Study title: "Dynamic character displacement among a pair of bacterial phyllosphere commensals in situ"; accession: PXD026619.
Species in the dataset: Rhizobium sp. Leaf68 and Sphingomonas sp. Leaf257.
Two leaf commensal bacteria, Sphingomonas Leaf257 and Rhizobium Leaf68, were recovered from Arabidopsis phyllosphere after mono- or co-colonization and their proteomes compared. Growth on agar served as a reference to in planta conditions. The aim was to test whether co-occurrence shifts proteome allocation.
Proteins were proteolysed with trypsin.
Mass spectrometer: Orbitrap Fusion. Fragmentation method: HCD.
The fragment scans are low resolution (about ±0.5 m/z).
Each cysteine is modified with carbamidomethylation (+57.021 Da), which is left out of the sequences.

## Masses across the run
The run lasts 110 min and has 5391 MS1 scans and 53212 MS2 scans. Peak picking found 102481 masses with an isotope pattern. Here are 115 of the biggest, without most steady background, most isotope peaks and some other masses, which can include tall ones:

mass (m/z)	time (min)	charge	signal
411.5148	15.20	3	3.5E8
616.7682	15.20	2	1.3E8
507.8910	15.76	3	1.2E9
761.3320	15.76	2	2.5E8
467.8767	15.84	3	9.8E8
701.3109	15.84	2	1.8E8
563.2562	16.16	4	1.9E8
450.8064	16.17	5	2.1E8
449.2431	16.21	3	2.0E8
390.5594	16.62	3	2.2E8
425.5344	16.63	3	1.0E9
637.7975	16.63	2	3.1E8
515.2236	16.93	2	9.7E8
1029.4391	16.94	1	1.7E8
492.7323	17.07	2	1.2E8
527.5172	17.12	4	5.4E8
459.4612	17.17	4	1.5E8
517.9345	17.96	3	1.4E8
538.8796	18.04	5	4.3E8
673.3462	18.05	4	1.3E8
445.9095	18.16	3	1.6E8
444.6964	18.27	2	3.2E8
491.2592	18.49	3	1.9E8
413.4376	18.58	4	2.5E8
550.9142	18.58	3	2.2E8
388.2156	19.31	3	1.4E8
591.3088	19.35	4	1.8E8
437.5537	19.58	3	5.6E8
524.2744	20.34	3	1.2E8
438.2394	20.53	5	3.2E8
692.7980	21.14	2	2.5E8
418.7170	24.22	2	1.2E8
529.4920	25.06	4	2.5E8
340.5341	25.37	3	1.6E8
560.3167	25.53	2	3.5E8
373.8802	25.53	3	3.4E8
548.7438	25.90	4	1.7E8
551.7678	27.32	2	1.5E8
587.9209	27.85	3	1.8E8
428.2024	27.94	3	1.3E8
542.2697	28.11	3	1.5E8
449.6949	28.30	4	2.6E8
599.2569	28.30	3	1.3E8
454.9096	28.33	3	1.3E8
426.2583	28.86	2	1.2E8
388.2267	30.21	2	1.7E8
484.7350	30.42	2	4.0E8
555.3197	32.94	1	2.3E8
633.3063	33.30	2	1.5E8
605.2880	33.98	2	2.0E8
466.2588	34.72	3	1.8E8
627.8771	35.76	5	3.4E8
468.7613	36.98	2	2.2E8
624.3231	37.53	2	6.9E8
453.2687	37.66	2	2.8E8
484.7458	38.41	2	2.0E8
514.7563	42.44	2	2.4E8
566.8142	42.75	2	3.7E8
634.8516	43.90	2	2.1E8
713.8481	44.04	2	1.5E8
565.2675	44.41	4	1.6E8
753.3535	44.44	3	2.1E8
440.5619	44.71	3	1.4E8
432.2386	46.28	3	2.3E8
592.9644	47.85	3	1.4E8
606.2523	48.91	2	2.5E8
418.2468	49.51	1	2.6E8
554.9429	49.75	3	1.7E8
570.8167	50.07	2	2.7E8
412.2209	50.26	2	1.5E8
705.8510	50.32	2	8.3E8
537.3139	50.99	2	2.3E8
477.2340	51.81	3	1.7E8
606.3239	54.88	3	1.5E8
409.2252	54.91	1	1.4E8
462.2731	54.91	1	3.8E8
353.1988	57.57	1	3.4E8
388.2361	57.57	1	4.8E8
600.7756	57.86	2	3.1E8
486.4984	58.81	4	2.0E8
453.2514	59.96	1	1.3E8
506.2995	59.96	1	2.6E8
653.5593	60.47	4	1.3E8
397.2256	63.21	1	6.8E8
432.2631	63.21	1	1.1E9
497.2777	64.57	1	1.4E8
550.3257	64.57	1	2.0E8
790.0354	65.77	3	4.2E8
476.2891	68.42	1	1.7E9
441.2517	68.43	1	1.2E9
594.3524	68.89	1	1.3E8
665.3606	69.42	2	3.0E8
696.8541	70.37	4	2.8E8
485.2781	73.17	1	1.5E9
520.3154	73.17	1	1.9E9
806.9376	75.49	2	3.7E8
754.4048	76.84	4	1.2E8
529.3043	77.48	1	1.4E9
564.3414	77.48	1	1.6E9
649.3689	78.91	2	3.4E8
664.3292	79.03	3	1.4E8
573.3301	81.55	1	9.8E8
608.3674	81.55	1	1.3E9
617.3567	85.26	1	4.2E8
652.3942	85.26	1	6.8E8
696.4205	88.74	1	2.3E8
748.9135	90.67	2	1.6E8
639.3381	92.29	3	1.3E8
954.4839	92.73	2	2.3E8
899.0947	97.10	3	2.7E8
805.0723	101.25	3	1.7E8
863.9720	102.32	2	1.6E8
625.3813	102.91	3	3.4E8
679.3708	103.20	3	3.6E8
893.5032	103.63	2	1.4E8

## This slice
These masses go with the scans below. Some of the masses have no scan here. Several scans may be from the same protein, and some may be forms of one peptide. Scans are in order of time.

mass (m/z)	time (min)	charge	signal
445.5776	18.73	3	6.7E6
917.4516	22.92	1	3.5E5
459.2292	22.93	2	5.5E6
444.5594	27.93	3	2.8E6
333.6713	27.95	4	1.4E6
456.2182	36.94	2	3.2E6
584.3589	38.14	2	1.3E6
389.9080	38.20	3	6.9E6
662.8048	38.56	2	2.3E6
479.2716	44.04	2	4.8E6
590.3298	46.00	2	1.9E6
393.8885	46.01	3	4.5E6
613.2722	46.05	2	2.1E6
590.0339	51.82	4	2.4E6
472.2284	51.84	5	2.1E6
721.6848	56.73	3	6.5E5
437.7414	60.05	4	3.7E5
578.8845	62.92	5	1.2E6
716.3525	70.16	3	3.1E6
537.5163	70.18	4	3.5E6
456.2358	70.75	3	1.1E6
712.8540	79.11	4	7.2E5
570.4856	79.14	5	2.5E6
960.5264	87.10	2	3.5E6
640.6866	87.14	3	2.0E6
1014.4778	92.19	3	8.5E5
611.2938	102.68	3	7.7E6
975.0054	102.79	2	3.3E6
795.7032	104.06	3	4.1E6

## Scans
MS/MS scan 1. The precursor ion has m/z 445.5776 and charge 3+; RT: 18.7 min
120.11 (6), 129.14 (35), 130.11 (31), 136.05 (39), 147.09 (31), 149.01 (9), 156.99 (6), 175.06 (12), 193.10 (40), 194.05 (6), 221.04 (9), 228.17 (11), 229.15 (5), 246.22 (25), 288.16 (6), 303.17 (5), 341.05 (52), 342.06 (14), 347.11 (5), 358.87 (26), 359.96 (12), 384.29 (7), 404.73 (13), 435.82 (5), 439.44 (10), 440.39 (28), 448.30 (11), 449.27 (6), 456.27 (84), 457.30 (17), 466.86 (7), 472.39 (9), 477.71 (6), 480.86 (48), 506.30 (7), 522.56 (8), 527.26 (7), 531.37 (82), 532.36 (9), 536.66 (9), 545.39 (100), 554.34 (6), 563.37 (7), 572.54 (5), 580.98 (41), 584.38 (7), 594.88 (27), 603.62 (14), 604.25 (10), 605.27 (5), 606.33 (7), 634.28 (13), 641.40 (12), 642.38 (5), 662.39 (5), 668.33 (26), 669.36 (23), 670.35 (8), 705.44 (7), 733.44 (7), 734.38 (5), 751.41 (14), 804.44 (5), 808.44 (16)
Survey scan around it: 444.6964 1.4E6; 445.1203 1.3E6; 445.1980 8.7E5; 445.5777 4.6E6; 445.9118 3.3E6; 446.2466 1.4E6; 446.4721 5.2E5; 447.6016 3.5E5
Fragment ions:
147.09  y1
246.22  y2
531.37  y4
751.41  y6
808.44  y7
404.73  y7 2+
440.39  y8 2+
554.34  y10 2+
228.17  b2
456.27  b4
527.26  b5
584.38  b6
641.40  b7
804.44  b8
480.86  b9 2+
545.39  b10 2+
594.88  b11 2+
733.44  y6-H2O
129.14  a1 or y1-H2O
136.05  imm. Y
457.30  b4 13C
532.36  y4 13C
642.38  b7 13C
Suggested sequence: RAIDAGGYREVK
ID confidence: very high

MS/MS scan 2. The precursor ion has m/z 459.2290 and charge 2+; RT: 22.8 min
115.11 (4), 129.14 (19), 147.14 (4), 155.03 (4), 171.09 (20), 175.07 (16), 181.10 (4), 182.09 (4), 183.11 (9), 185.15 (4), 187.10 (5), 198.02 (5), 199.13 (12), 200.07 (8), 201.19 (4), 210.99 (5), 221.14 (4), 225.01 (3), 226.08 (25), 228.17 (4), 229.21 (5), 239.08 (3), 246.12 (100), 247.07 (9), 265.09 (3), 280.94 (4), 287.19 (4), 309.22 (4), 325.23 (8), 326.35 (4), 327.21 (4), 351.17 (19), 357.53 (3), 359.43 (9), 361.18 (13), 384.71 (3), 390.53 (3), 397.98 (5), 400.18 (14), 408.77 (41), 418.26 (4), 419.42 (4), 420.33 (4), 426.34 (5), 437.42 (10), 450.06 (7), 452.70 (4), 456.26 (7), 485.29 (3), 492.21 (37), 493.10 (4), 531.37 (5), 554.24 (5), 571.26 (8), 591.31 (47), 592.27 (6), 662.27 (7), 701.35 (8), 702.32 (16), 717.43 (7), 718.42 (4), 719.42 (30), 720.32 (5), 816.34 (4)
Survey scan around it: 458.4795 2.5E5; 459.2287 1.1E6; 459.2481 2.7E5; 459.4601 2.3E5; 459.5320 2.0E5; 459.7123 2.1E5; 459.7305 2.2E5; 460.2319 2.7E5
Fragment ions:
175.07  y1
246.12  y2
361.18  y3
492.21  y4
591.31  y5
719.42  y6
816.34  y7
408.77  y7 2+
199.13  b2
327.21  b3
426.34  b4
228.17  y2-H2O
229.21  y2-NH3
701.35  y6-H2O
702.32  y6-NH3
351.17  y6-H2O 2+
181.10  b2-H2O
309.22  b3-H2O
171.09  a2
493.10  y4 13C
592.27  y5 13C
720.32  y6 13C
Suggested sequence: TPQVMDAR
ID confidence: very high

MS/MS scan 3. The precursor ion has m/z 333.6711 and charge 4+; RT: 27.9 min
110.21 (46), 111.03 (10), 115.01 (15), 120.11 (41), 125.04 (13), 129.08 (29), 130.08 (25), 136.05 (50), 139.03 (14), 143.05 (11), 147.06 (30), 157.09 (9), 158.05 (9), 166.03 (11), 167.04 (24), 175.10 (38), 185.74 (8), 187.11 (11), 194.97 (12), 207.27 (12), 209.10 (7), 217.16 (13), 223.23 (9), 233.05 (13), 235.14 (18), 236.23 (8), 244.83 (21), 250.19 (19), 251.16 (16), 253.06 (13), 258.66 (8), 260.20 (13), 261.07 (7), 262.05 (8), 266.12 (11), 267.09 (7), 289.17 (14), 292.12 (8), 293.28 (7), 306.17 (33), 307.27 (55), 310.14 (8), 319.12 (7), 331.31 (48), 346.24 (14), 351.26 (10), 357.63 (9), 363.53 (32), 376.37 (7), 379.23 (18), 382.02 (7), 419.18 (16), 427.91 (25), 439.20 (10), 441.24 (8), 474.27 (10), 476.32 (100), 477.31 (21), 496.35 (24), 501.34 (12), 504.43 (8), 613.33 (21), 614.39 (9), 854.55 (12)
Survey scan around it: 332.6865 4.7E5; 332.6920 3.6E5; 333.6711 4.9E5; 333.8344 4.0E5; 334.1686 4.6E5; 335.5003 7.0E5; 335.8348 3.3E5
Fragment ions:
175.10  y1
306.17  y2
419.18  y3
476.32  y4
613.33  y5
307.27  y5 2+
854.55  y8
427.91  y8 2+
496.35  y9 2+
331.31  y9 3+
157.09  y1-H2O
289.17  y2-NH3
351.26  b7-H2O 2+
363.53  y6 2+ or y10 3+
110.21  imm. H
477.31  y4 13C
614.39  y5 13C
Suggested sequence: NEPHGALHGLMR
ID confidence: very high

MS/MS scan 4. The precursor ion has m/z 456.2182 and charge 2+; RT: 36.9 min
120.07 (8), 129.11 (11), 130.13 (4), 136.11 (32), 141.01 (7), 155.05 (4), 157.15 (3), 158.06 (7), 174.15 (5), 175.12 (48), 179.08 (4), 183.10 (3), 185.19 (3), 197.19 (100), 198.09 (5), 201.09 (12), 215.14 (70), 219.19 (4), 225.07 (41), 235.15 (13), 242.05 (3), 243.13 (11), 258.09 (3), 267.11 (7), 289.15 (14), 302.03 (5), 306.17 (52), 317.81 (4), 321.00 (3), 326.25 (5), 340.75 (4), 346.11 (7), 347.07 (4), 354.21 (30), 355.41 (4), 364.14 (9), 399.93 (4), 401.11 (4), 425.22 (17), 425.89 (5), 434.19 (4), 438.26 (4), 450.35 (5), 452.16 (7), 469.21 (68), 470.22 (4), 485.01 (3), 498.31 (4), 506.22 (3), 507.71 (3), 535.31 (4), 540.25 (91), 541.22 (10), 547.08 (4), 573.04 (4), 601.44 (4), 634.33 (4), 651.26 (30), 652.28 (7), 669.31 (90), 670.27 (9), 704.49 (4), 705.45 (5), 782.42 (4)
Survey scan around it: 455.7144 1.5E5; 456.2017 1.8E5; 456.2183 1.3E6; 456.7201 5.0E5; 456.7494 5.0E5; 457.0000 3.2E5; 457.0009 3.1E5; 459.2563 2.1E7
Fragment ions:
175.12  y1
306.17  y2
469.21  y3
540.25  y4
669.31  y5
782.42  y6
243.13  b2
157.15  y1-H2O
158.06  y1-NH3
289.15  y2-NH3
452.16  y3-NH3
225.07  b2-H2O
354.21  b3-H2O
425.22  b4-H2O
215.14  a2
136.11  imm. Y
470.22  y3 13C
541.22  y4 13C
670.27  y5 13C
Suggested sequence: ELEAYMR
ID confidence: very high

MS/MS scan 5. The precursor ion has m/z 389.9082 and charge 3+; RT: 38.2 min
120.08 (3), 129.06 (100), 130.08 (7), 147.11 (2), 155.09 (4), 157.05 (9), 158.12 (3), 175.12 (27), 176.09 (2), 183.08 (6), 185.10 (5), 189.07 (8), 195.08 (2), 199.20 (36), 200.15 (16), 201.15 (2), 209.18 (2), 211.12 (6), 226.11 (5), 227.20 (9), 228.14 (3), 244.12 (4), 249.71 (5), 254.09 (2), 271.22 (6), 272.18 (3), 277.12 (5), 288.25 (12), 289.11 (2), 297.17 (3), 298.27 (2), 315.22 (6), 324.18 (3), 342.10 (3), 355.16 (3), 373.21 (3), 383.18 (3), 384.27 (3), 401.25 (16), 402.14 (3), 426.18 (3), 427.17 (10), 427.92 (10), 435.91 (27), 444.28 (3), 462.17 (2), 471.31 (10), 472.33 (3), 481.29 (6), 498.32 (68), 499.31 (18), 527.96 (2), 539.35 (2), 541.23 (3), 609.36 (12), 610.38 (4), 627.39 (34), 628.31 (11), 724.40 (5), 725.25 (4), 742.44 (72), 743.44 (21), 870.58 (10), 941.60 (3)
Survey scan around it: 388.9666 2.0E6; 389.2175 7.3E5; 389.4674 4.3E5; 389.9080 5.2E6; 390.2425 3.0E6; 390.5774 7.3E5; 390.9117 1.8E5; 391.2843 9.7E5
Fragment ions:
175.12  y1
288.25  y2
401.25  y3
498.32  y4
249.71  y4 2+
627.39  y5
742.44  y6
870.58  y7
435.91  y7 2+
941.60  y8
471.31  y8 2+
527.96  y9 2+
227.20  b2
157.05  y1-H2O
481.29  y4-NH3
609.36  y5-H2O
724.40  y6-H2O
209.18  b2-H2O
199.20  a2
402.14  y3 13C
499.31  y4 13C
628.31  y5 13C
743.44  y6 13C
Suggested sequence: IIAKDEPLIR
ID confidence: very high

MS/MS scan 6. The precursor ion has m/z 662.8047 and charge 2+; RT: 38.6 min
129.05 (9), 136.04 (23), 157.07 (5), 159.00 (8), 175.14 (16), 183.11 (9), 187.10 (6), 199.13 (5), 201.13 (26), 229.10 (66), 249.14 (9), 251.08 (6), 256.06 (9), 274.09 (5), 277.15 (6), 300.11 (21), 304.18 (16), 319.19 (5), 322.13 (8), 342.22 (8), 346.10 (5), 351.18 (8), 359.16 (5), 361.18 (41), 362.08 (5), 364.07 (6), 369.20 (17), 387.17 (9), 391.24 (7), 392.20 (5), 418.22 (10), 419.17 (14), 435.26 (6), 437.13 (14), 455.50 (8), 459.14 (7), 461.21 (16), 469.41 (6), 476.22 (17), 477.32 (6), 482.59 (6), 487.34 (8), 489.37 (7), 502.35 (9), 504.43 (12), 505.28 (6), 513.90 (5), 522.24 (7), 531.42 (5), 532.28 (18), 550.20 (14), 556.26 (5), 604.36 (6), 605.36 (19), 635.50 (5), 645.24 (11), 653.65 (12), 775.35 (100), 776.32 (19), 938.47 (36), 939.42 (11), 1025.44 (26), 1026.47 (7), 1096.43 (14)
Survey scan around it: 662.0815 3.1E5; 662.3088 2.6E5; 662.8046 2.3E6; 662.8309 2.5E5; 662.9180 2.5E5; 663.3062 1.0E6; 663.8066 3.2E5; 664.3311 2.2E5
Fragment ions:
175.14  y1
304.18  y2
361.18  y3
476.22  y4
605.36  y5
775.35  y7
938.47  y8
1025.44  y9
1096.43  y10
229.10  b2
300.11  b3
387.17  b4
550.20  b5
157.07  y1-H2O
459.14  y4-NH3
369.20  b4-H2O
532.28  b5-H2O
201.13  a2
359.16  a4
522.24  a5
653.65  parent-H2O 2+
136.04  imm. Y
362.08  y3 13C
477.32  y4 13C
776.32  y7 13C
939.42  y8 13C
1026.47  y9 13C
Suggested sequence: LDASYVAEDGER
ID confidence: low
Other candidates: LDASYIGEDGER, low
More than one peptide fits the precursor and some of the fragments.

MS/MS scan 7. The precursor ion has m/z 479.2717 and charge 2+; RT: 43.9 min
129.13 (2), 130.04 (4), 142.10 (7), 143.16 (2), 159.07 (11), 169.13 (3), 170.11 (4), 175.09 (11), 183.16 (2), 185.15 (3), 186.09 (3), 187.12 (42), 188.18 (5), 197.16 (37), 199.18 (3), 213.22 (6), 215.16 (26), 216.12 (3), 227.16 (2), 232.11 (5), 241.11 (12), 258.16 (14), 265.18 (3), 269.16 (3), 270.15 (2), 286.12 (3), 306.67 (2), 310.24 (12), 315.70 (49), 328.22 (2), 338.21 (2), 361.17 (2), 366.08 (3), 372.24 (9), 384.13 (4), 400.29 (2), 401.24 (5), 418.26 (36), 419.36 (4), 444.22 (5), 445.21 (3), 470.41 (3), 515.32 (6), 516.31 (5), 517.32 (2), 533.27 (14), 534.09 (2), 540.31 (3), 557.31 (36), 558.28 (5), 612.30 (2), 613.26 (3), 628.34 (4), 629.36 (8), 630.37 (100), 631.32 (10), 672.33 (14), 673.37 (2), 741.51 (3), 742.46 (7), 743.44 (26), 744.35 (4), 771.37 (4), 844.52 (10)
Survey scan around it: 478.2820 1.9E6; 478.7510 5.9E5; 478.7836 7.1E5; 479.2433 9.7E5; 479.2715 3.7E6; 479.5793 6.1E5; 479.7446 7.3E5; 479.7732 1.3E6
Fragment ions:
175.09  y1
361.17  y3
418.26  y4
533.27  y5
630.37  y6
315.70  y6 2+
743.44  y7
372.24  y7 2+
844.52  y8
215.16  b2
328.22  b3
540.31  b5
400.29  y4-H2O
401.24  y4-NH3
515.32  y5-H2O
258.16  y5-H2O 2+
612.30  y6-H2O
613.26  y6-NH3
197.16  b2-H2O
310.24  b3-H2O
187.12  a2
419.36  y4 13C
534.09  y5 13C
631.32  y6 13C
744.35  y7 13C
Suggested sequence: ITLPDGSVR
ID confidence: very high

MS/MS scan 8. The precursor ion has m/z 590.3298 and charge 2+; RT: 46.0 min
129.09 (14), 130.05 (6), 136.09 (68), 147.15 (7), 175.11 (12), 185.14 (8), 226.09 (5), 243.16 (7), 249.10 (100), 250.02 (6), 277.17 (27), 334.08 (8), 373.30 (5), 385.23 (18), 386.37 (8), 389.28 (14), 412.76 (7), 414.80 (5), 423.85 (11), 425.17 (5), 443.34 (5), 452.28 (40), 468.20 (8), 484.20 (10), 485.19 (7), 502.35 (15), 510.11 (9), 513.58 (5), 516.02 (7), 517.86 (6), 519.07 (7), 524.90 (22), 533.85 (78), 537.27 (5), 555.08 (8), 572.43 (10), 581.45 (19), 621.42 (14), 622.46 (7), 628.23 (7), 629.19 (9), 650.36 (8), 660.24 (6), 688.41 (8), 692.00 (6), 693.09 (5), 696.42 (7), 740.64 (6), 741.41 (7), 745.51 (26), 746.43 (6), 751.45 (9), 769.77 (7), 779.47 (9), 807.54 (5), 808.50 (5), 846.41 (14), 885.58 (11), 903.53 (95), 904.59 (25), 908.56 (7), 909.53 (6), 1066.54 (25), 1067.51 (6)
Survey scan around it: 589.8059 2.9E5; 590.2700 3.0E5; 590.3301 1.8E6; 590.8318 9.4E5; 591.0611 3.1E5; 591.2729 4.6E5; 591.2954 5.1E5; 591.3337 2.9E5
Fragment ions:
147.15  y1
389.28  y3
502.35  y4
688.41  y5
745.51  y6
373.30  y6 2+
846.41  y7
423.85  y7 2+
903.53  y8
452.28  y8 2+
1066.54  y9
533.85  y9 2+
277.17  b2
334.08  b3
129.09  y1-H2O
885.58  y8-H2O
524.90  y9-H2O 2+
660.24  b6-H2O
249.10  a2
650.36  a6
581.45  parent-H2O 2+
136.09  imm. Y
746.43  y6 13C
904.59  y8 13C
1067.51  y9 13C
Suggested sequence: IYGTGWLNKK
ID confidence: very high

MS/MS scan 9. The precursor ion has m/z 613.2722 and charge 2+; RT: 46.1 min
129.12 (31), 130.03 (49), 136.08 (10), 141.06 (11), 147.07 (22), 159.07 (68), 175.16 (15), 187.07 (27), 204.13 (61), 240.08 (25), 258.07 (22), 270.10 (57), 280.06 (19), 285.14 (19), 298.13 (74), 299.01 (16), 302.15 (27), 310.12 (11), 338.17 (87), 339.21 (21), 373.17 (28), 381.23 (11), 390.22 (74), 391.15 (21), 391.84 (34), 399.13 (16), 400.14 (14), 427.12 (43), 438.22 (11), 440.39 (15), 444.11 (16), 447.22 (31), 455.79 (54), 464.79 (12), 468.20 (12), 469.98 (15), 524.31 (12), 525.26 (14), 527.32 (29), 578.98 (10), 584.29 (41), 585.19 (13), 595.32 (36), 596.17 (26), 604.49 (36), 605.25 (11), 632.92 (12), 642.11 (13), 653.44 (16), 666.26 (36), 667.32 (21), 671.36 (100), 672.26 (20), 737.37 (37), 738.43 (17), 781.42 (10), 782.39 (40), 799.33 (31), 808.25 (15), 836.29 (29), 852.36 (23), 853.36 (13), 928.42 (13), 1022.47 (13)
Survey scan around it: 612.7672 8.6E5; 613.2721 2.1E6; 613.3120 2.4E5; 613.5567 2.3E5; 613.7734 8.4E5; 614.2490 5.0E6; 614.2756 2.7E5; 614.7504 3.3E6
Fragment ions:
147.07  y1
204.13  y2
390.22  y3
527.32  y4
584.29  y5
671.36  y6
799.33  y7
928.42  y8
464.79  y8 2+
298.13  b2
427.12  b3
642.11  b5
836.29  b7
1022.47  b8
129.12  y1-H2O
187.07  y2-NH3
373.17  y3-NH3
781.42  y7-H2O
280.06  b2-H2O
270.10  a2
399.13  a3
604.49  parent-H2O 2+
159.07  imm. W
391.15  y3 13C
585.19  y5 13C
672.26  y6 13C
Suggested sequence: (pyro)-QWEQSGHWGK
ID confidence: very high

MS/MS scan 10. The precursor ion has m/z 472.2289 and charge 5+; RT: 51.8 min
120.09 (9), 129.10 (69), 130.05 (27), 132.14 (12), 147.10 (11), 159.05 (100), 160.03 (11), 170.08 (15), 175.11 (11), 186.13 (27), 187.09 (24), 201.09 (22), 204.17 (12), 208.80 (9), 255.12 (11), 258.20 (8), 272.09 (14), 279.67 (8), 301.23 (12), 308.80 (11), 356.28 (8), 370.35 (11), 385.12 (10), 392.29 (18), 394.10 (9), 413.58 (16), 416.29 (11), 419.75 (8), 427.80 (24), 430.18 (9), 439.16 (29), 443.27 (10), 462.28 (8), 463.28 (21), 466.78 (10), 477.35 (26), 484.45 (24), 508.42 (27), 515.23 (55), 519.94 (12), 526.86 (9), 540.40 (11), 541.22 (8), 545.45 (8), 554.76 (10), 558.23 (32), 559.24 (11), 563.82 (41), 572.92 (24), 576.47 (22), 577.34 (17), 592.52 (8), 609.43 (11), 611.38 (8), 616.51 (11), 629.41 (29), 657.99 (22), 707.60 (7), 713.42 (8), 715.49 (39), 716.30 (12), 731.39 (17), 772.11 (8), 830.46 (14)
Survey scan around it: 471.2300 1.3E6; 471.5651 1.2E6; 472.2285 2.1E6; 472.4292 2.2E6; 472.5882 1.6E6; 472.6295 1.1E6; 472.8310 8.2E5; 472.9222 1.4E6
Fragment ions:
147.10  y1
204.17  y2
392.29  y4
463.28  y5
576.47  y6
713.42  y7
592.52  y11 2+
657.99  y12 2+
715.49  y13 2+
772.11  y14 2+
515.23  y14 3+
129.10  b2
443.27  b5
558.23  b6
629.41  b7
186.13  y2-H2O
159.05  imm. W
559.24  b6 13C
Suggested sequence: AGKGEDAWLDMCRGPHLASTGK
ID confidence: very high

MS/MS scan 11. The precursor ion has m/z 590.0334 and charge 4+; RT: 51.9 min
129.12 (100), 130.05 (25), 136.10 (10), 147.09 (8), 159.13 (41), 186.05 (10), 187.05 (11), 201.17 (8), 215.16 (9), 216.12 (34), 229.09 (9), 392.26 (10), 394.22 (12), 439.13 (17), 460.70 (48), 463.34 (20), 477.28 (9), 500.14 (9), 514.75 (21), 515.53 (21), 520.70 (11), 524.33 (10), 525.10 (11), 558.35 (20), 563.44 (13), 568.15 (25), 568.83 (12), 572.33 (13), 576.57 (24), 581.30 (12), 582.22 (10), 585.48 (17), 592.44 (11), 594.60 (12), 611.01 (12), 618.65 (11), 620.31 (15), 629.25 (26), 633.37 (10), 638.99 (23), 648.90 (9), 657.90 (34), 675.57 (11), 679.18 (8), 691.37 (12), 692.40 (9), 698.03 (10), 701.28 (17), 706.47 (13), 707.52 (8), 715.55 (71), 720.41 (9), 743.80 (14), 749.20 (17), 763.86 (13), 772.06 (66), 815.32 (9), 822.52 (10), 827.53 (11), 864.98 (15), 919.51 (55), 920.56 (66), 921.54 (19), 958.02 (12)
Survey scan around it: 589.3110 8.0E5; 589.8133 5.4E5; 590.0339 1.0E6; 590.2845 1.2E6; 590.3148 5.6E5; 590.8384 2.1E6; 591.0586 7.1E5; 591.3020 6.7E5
The same neutral mass as scan 10, at another charge and at about the same time. Recurring here: that scan's b6, y1, y4, y5, y11 2+, y12 2+, y13 2+ and y14 2+.
Fragment ions:
147.09  y1
392.26  y4
463.34  y5
592.44  y11 2+
657.90  y12 2+
715.55  y13 2+
772.06  y14 2+
864.98  y15 2+
958.02  y17 2+
129.12  b2
558.35  b6
159.13  imm. W
Suggested sequence: AGKGEDAWLDMCRGPHLASTGK
ID confidence: very high

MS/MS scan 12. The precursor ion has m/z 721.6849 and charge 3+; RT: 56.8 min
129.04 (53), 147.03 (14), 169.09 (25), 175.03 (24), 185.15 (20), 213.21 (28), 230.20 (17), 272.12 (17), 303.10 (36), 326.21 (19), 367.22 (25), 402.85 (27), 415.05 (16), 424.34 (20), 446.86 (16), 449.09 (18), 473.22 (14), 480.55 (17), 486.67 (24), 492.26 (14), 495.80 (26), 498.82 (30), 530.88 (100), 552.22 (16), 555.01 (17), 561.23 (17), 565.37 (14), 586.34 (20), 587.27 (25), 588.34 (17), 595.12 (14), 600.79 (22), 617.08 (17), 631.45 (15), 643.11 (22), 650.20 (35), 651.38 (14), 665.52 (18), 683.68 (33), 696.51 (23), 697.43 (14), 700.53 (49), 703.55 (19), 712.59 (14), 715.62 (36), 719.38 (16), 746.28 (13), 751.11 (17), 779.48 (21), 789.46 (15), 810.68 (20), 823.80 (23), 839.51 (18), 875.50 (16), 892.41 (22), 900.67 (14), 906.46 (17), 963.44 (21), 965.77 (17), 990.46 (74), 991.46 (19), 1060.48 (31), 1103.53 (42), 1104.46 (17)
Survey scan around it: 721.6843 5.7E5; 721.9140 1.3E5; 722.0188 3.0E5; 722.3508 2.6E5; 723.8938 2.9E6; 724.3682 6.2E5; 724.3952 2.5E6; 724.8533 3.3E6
Fragment ions:
147.03  y1
303.10  y2
650.20  y5
779.48  y6
892.41  y7
446.86  y7 2+
963.44  y8
1060.48  y9
530.88  y9 2+
587.27  y10 2+
631.45  y16 3+
272.12  b2
185.15  b3 2+
617.08  b5
746.28  b6
990.46  b8
495.80  b8 2+
1103.53  b9
552.22  b9 2+
600.79  b10 2+
129.04  y1-H2O
561.23  y4-H2O
700.53  y12-H2O 2+
683.68  y17 3+ or b12-H2O 2+
875.50  b7 or y7-NH3
715.62  parent-H2O 3+
651.38  y5 13C
991.46  b8 13C
1104.46  b9 13C
Suggested sequence: DRPFTEEDLPAIEAEM(ox)RK
ID confidence: very high

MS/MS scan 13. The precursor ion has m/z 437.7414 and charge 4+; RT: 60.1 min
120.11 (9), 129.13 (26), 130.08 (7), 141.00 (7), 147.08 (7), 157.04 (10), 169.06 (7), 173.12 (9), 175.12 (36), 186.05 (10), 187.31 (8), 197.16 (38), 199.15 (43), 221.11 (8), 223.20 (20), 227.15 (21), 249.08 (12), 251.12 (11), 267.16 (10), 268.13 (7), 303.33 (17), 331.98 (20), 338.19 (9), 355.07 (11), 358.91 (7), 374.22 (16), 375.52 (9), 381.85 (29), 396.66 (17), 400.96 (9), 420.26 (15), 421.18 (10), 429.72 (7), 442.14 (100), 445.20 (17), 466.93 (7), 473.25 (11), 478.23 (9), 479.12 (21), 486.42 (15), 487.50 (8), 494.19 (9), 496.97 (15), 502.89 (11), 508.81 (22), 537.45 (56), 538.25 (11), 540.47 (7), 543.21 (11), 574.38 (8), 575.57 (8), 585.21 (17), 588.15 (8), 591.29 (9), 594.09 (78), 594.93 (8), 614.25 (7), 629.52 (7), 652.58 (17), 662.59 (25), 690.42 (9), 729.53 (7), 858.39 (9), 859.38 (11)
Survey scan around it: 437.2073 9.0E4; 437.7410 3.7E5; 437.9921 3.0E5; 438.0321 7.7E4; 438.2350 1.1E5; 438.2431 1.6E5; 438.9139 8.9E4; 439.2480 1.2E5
Fragment ions:
175.12  y1
303.33  y2
374.22  y3
445.20  y4
223.20  y4 2+
574.38  y5
537.45  y9 2+
594.09  y10 2+
662.59  y11 2+
442.14  y11 3+
508.81  y13 3+
338.19  b6 2+
466.93  b8 2+
588.15  b10 2+
652.58  b11 2+
157.04  y1-H2O
197.16  a2
Suggested sequence: (pyro)-QLAEHLTRLEEAAKR
ID confidence: high

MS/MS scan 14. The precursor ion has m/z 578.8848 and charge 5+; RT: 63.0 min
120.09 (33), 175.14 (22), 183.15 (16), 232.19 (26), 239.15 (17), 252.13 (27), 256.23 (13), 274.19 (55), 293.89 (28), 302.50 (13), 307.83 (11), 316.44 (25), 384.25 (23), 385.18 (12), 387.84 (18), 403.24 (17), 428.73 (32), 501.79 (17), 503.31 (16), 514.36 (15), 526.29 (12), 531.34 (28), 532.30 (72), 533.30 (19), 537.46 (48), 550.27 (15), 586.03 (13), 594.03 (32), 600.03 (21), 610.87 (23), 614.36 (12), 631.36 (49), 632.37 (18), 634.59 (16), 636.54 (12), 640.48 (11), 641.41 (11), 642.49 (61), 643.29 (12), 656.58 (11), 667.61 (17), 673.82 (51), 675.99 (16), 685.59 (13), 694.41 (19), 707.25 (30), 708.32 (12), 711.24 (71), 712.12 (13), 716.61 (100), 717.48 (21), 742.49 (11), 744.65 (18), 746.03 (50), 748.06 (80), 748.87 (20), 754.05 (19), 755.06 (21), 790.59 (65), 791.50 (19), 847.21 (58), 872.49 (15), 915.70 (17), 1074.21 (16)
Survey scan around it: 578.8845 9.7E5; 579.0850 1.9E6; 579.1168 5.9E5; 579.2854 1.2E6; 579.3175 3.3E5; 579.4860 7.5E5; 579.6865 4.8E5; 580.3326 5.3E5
Fragment ions:
175.14  y1
274.19  y2
403.24  y3
532.30  y4
631.36  y5
872.49  y7
790.59  y12 2+
847.21  y13 2+
915.70  y14 2+
711.24  y17 3+
256.23  b2
384.25  b3
531.34  b4
600.03  b10 2+
656.58  b11 2+
673.82  b16 3+
1074.21  b17 2+
239.15  b2-NH3
742.49  b6-H2O
503.31  a4
514.36  b4-NH3 or y4-H2O
614.36  b5-H2O or y5-NH3
716.61  b17 3+ or y11 2+
754.05  b18 3+ or y18 3+
120.09  imm. F
533.30  y4 13C
Suggested sequence: VRQFTQDDAHIFCREDQIVEEVR
ID confidence: very high

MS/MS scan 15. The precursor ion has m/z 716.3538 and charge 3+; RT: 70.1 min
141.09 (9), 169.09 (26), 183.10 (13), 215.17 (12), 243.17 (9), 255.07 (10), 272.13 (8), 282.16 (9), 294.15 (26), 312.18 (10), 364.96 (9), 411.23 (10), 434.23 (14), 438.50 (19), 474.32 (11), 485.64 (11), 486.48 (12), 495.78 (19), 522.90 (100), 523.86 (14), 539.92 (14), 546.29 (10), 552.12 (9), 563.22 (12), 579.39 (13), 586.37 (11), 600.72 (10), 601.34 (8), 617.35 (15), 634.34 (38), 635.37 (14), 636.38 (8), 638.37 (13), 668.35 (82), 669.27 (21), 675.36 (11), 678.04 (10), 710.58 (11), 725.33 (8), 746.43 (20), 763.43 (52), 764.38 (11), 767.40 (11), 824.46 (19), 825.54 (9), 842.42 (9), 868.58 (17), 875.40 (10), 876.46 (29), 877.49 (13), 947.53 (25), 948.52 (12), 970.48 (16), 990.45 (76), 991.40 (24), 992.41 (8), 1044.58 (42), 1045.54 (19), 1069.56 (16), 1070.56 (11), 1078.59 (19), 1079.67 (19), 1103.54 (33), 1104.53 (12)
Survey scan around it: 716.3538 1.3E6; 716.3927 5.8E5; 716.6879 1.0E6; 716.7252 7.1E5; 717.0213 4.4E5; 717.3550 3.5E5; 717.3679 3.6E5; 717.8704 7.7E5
Compared with scan 12, this peptide measures about 15.99 Da lighter. The peaks in common include that scan's b2, b5, b8, b8 2+, b9 and b10 2+. Moved by the same mass: scan 12's y5 to 634.34, y6 to 763.43, y7 to 876.46, y8 to 947.53, y9 to 1044.58.
Fragment ions:
434.23  y3
563.22  y4
282.16  y4 2+
634.34  y5
763.43  y6
876.46  y7
947.53  y8
474.32  y8 2+
1044.58  y9
522.90  y9 2+
579.39  y10 2+
272.13  b2
617.35  b5
875.40  b7
990.45  b8
495.78  b8 2+
1103.54  b9
600.72  b10 2+
546.29  y4-NH3
746.43  b6 or y6-NH3
710.58  parent-H2O 3+
635.37  y5 13C
764.38  y6 13C
877.49  y7 13C
948.52  y8 13C
991.40  b8 13C
1045.54  y9 13C
1104.53  b9 13C
Suggested sequence: DRPFTEEDLPAIEAEMRK
ID confidence: very high

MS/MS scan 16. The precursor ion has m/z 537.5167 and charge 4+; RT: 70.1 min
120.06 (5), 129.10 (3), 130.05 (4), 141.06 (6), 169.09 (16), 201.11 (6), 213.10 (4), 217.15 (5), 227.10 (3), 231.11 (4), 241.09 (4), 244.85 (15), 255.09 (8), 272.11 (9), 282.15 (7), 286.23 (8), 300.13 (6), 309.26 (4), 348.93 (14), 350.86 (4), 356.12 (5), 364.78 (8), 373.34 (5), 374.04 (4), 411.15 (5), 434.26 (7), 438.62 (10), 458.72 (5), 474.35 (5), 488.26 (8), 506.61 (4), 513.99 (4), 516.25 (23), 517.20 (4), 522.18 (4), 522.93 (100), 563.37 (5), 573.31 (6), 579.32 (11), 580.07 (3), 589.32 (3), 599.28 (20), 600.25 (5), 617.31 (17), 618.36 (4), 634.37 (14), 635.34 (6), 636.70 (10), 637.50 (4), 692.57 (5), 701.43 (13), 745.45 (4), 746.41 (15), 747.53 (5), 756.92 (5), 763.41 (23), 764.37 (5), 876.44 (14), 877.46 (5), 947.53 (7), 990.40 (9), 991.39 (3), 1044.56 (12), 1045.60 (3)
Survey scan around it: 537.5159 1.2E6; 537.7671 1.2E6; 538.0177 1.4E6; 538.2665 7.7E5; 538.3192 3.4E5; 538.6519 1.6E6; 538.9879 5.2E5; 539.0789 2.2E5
The same neutral mass as scan 15, at another charge and at about the same time. Shared peaks include that scan's y4 2+, y5, y6, y7, y8, y9, y9 2+ and y10 2+.
Fragment ions:
434.26  y3
563.37  y4
282.15  y4 2+
634.37  y5
763.41  y6
876.44  y7
947.53  y8
1044.56  y9
522.93  y9 2+
348.93  y9 3+
579.32  y10 2+
701.43  y12 2+
272.11  b2
516.25  b4
617.31  b5
746.41  b6
990.40  b8
129.10  y1-H2O
130.05  y1-NH3
286.23  y2-NH3
745.45  y6-H2O
255.09  b2-NH3
599.28  b5-H2O
488.26  a4
589.32  a5
438.62  b7 2+ or y7 2+
636.70  y11 2+ or b11 2+
120.06  imm. F
517.20  b4 13C
618.36  b5 13C
635.34  y5 13C
747.53  b6 13C
764.37  y6 13C
877.46  y7 13C
991.39  b8 13C
1045.60  y9 13C
Suggested sequence: DRPFTEEDLPAIEAEMRK
ID confidence: very high

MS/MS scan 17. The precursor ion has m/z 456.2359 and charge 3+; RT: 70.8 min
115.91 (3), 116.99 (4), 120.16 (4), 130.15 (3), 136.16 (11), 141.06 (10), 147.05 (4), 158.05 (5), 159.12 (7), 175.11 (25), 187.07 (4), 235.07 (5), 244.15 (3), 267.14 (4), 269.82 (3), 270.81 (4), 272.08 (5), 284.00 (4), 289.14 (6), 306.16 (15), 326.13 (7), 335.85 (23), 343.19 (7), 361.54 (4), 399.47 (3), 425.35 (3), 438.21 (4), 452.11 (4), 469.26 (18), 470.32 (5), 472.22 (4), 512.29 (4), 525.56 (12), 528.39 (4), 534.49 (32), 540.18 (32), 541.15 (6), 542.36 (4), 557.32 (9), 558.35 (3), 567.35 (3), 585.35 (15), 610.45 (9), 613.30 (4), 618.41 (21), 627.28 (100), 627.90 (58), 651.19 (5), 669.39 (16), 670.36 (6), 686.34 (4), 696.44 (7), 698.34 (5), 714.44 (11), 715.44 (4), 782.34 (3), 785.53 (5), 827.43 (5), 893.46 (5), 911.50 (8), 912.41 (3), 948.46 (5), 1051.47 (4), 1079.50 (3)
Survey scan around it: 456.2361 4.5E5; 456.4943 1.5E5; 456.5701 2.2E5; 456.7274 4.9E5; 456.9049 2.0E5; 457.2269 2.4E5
Relative to scan 4, the neutral mass is about 455.26 Da heavier. Recurring here: scan 4's y1, y2, y3, y4, y5 and y6. Shifted by that mass: that scan's b2 to 698.34 (b5 here).
Fragment ions:
175.11  y1
306.16  y2
469.26  y3
540.18  y4
669.39  y5
782.34  y6
911.50  y7
534.49  y8 2+
627.28  y9 2+
585.35  b4
698.34  b5
827.43  b6
289.14  y2-NH3
893.46  y7-H2O
525.56  y8-H2O 2+
618.41  y9-H2O 2+
567.35  b4-H2O
557.32  a4
136.16  imm. Y
159.12  imm. W
470.32  y3 13C
541.15  y4 13C
670.36  y5 13C
912.41  y7 13C
Suggested sequence: IWRELEAYMR
ID confidence: very high

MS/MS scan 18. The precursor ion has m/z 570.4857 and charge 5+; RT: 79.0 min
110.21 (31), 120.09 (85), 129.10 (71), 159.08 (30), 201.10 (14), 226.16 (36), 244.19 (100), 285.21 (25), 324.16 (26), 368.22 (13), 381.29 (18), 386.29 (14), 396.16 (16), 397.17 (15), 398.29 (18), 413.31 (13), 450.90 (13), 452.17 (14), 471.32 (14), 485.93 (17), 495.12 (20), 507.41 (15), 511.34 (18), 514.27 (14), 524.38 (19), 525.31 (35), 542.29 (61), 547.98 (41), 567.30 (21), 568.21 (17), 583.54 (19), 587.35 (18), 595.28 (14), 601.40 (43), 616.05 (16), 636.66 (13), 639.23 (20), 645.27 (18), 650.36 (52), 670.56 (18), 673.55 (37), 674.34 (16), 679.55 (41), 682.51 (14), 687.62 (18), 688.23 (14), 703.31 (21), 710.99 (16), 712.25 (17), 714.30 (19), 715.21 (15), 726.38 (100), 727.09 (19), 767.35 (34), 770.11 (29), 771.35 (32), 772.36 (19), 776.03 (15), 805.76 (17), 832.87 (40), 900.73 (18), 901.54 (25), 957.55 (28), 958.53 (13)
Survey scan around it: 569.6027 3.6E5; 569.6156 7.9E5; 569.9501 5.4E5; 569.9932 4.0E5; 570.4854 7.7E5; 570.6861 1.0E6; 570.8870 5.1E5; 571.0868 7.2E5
Fragment ions:
244.19  y2
381.29  y3
567.30  y4
450.90  y7 2+
957.55  y8
547.98  y9 2+
583.54  y10 2+
776.03  y13 2+
832.87  y14 2+
601.40  y15 3+
726.38  y18 3+
413.31  b4
542.29  b5
679.55  b18 3+
129.10  y1-H2O
226.16  y2-H2O
771.35  b7-NH3
714.30  y5 or b12 2+
110.21  imm. H
120.09  imm. F
159.08  imm. W
772.36  b7-NH3 13C
958.53  y8 13C
Suggested sequence: KLGNEMDLFHLQQEAHGSVFWHPK
ID confidence: very high

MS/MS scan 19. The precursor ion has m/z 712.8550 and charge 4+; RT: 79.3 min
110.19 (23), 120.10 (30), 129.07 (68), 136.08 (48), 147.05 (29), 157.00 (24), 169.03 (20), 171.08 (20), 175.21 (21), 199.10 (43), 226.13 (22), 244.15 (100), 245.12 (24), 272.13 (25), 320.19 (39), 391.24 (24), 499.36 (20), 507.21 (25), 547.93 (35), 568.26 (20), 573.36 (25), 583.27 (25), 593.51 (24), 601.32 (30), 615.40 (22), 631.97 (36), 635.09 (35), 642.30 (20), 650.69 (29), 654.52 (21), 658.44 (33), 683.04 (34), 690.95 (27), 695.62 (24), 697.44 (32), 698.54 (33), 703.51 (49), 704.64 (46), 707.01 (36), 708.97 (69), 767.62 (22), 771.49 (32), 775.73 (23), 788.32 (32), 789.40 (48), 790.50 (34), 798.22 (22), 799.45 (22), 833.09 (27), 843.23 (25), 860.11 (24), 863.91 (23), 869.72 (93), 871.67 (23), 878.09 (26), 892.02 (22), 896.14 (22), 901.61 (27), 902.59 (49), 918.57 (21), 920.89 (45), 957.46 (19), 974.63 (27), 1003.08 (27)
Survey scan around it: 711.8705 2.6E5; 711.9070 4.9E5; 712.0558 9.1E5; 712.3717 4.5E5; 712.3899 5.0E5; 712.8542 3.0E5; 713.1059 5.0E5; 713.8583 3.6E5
The same neutral mass as scan 18, at another charge and at about the same time. Recurring here: that scan's y2, y8, y9 2+, y10 2+ and y13 2+.
Fragment ions:
147.05  y1
244.15  y2
957.46  y8
547.93  y9 2+
583.27  y10 2+
775.73  y13 2+
974.63  y16 2+
788.32  b7
593.51  b10 2+
878.09  b15 2+
129.07  y1-H2O
226.13  y2-H2O
110.19  imm. H
120.10  imm. F
Suggested sequence: KLGNEMDLFHLQQEAHGSVFWHPK
ID confidence: very high

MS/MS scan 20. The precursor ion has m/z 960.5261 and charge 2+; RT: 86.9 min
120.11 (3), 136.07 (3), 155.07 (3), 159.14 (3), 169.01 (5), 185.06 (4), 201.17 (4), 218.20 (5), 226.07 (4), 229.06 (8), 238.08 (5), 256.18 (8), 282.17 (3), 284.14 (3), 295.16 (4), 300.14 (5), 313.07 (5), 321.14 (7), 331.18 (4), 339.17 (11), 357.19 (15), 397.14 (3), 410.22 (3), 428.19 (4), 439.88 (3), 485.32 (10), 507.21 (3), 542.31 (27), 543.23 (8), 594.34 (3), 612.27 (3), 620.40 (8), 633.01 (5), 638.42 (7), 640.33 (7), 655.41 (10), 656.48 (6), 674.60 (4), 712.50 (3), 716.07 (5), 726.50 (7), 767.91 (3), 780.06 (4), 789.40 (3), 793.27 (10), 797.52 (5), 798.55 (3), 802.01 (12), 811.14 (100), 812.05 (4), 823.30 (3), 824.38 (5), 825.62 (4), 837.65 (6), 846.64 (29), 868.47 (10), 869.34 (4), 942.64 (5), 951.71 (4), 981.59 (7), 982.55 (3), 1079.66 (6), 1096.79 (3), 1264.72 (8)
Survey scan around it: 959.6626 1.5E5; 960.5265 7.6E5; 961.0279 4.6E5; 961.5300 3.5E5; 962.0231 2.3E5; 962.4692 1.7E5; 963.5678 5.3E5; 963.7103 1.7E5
Fragment ions:
218.20  y2
331.18  y3
485.32  y5
542.31  y6
655.41  y7
726.50  y8
797.52  y9
868.47  y10
981.59  y11
1264.72  y14
633.01  y14 2+
811.14  y18 2+
846.64  y19 2+
229.06  b2
300.14  b3
397.14  b4
824.38  b9
1079.66  y12-NH3
802.01  y18-H2O 2+
282.17  b3-H2O
543.23  y6 13C
869.34  y10 13C
982.55  y11 13C
Suggested sequence: EVAPGTTPADIAAAIGPGLAK
ID confidence: very high

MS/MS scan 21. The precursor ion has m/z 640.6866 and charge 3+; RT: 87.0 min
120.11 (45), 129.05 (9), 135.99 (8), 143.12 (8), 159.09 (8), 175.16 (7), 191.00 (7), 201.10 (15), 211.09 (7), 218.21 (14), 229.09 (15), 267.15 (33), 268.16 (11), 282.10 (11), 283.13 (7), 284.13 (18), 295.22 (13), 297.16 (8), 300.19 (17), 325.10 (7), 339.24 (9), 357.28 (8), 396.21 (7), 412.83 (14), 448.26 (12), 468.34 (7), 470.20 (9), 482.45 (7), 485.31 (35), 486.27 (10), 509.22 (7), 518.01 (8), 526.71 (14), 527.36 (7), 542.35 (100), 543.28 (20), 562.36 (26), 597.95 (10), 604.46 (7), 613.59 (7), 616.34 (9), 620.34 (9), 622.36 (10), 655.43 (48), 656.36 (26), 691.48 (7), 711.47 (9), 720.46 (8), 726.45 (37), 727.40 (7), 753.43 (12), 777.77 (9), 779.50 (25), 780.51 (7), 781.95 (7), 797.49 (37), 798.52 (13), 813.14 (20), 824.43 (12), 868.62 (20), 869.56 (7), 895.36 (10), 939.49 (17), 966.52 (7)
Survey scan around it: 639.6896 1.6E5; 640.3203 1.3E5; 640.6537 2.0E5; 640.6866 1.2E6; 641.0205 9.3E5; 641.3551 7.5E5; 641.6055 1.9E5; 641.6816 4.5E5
Same neutral mass as scan 20, at another charge and at about the same time. Shared peaks include scan 20's b9, y2, y5, y6, y7, y8, y9 and y10.
Fragment ions:
218.21  y2
485.31  y5
542.35  y6
655.43  y7
726.45  y8
797.49  y9
868.62  y10
229.09  b2
300.19  b3
753.43  b8
824.43  b9
412.83  b9 2+
939.49  b10
470.20  b10 2+
526.71  b11 2+
562.36  b12 2+
597.95  b13 2+
129.05  y1-H2O
468.34  y5-NH3
779.50  y9-H2O
211.09  b2-H2O
282.10  b3-H2O
201.10  a2 or y2-NH3
486.27  y5 13C
543.28  y6 13C
727.40  y8 13C
798.52  y9 13C
869.56  y10 13C
Suggested sequence: EVAPGTTPADIAAAIGPGLAK
ID confidence: very high

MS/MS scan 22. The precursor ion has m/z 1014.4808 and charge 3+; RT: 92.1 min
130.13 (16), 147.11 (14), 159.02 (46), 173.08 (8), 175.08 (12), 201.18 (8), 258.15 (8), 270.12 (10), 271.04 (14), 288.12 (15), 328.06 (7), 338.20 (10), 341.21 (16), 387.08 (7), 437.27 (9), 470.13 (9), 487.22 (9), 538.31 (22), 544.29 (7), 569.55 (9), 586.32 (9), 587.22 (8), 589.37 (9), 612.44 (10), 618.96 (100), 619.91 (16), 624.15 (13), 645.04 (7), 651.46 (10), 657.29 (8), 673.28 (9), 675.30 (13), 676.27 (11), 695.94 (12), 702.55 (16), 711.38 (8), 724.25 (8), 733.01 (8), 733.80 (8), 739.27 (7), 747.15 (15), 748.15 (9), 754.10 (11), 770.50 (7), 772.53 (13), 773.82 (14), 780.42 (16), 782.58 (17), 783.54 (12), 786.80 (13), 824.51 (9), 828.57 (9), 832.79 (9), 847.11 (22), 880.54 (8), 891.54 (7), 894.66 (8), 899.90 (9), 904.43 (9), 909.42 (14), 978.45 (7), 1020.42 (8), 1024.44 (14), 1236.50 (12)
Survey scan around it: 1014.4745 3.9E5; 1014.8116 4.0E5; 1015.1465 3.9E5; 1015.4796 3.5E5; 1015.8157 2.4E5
Fragment ions:
175.08  y1
338.20  y2
437.27  y3
538.31  y4
651.46  y5
780.42  y6
909.42  y7
1024.44  y8
1236.50  y10
618.96  y10 2+
675.30  y11 2+
904.43  y15 2+
288.12  b2
487.22  b4
544.29  b5
673.28  b6
711.38  b12 2+
747.15  b13 2+
782.58  b14 2+
847.11  b15 2+
891.54  y7-H2O
270.12  b2-H2O
341.21  b3-H2O
470.13  b4-NH3
773.82  b14-NH3 2+ or b14-H2O 2+
159.02  imm. W
Suggested sequence: WTAQGESFKAEWAAELPDDEELTVYR
ID confidence: very high

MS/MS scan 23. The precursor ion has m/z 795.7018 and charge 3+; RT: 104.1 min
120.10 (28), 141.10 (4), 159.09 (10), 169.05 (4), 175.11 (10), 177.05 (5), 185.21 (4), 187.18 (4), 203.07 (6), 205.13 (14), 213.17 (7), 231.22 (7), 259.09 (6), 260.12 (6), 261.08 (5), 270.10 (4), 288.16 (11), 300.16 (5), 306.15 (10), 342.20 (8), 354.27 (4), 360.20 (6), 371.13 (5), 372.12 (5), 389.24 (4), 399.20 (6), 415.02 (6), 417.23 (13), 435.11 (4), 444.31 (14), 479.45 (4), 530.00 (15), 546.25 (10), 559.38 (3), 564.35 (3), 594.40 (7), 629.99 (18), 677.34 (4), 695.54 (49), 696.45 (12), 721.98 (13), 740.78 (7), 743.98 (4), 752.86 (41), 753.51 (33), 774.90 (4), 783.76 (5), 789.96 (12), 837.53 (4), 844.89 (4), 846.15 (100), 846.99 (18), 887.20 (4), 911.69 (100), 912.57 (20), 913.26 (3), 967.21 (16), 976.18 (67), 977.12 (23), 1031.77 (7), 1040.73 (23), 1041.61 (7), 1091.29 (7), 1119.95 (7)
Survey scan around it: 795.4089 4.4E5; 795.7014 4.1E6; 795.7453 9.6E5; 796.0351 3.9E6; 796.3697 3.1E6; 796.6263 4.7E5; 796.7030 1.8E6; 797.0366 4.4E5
Fragment ions:
175.11  y1
444.31  y4
559.38  y5
479.45  y8 2+
530.00  y9 2+
594.40  y10 2+
629.99  y11 2+
695.54  y12 2+
752.86  y13 2+
846.15  y14 2+
911.69  y15 2+
976.18  y16 2+
1040.73  y17 2+
205.13  b2
306.15  b3
435.11  b4
288.16  b3-H2O
417.23  b4-H2O
546.25  b5-H2O
677.34  b6-H2O
177.05  a2
721.98  y18-H2O 3+ or y18-NH3 3+
789.96  parent-H2O 3+
120.10  imm. F
159.09  imm. W
Suggested sequence: FGTEEMWDMAETELRDAVVR
ID confidence: very high

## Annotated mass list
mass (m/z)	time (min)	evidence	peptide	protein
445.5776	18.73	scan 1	RAIDAGGYREVK	thrS
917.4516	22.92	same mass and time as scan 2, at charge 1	TPQVMDAR	thrS
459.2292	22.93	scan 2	TPQVMDAR	thrS
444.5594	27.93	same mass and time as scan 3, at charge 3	NEPHGALHGLMR	thrS
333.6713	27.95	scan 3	NEPHGALHGLMR	thrS
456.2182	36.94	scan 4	ELEAYMR	thrS
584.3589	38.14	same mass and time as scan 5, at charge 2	IIAKDEPLIR	thrS
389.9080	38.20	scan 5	IIAKDEPLIR	thrS
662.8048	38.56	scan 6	LDASYVAEDGER (uncertain)	a variant or close relative of thrS, if the peptide is right
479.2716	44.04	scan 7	ITLPDGSVR	thrS
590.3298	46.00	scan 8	IYGTGWLNKK	thrS
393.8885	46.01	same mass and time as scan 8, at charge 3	IYGTGWLNKK	thrS
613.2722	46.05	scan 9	(pyro)-QWEQSGHWGK	thrS
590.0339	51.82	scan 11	AGKGEDAWLDMCRGPHLASTGK	thrS
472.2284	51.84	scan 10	AGKGEDAWLDMCRGPHLASTGK	thrS
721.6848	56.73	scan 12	DRPFTEEDLPAIEAEM(ox)RK	thrS
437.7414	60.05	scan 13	(pyro)-QLAEHLTRLEEAAKR	thrS
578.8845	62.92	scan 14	VRQFTQDDAHIFCREDQIVEEVR	thrS
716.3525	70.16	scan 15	DRPFTEEDLPAIEAEMRK	thrS
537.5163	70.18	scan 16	DRPFTEEDLPAIEAEMRK	thrS
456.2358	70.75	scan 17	IWRELEAYMR	thrS
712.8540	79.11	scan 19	KLGNEMDLFHLQQEAHGSVFWHPK	thrS
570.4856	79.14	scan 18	KLGNEMDLFHLQQEAHGSVFWHPK	thrS
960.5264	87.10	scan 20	EVAPGTTPADIAAAIGPGLAK	thrS
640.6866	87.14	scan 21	EVAPGTTPADIAAAIGPGLAK	thrS
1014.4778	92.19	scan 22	WTAQGESFKAEWAAELPDDEELTVYR	thrS
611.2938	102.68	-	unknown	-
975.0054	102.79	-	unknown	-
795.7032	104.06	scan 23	FGTEEMWDMAETELRDAVVR	a variant or close relative of thrS

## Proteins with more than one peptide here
- Scans 1, 2, 3, 4, 5, 7, 8, 9, 10, 11, 12, 13, 14, 15, 16, 17, 18, 19, 20, 21, 22 and 23: 17 peptides of Threonine--tRNA ligase (thrS, A0ABU5LLU4, Sphingomonas sanguinis) or of its close relatives. Scan 6 may belong here too.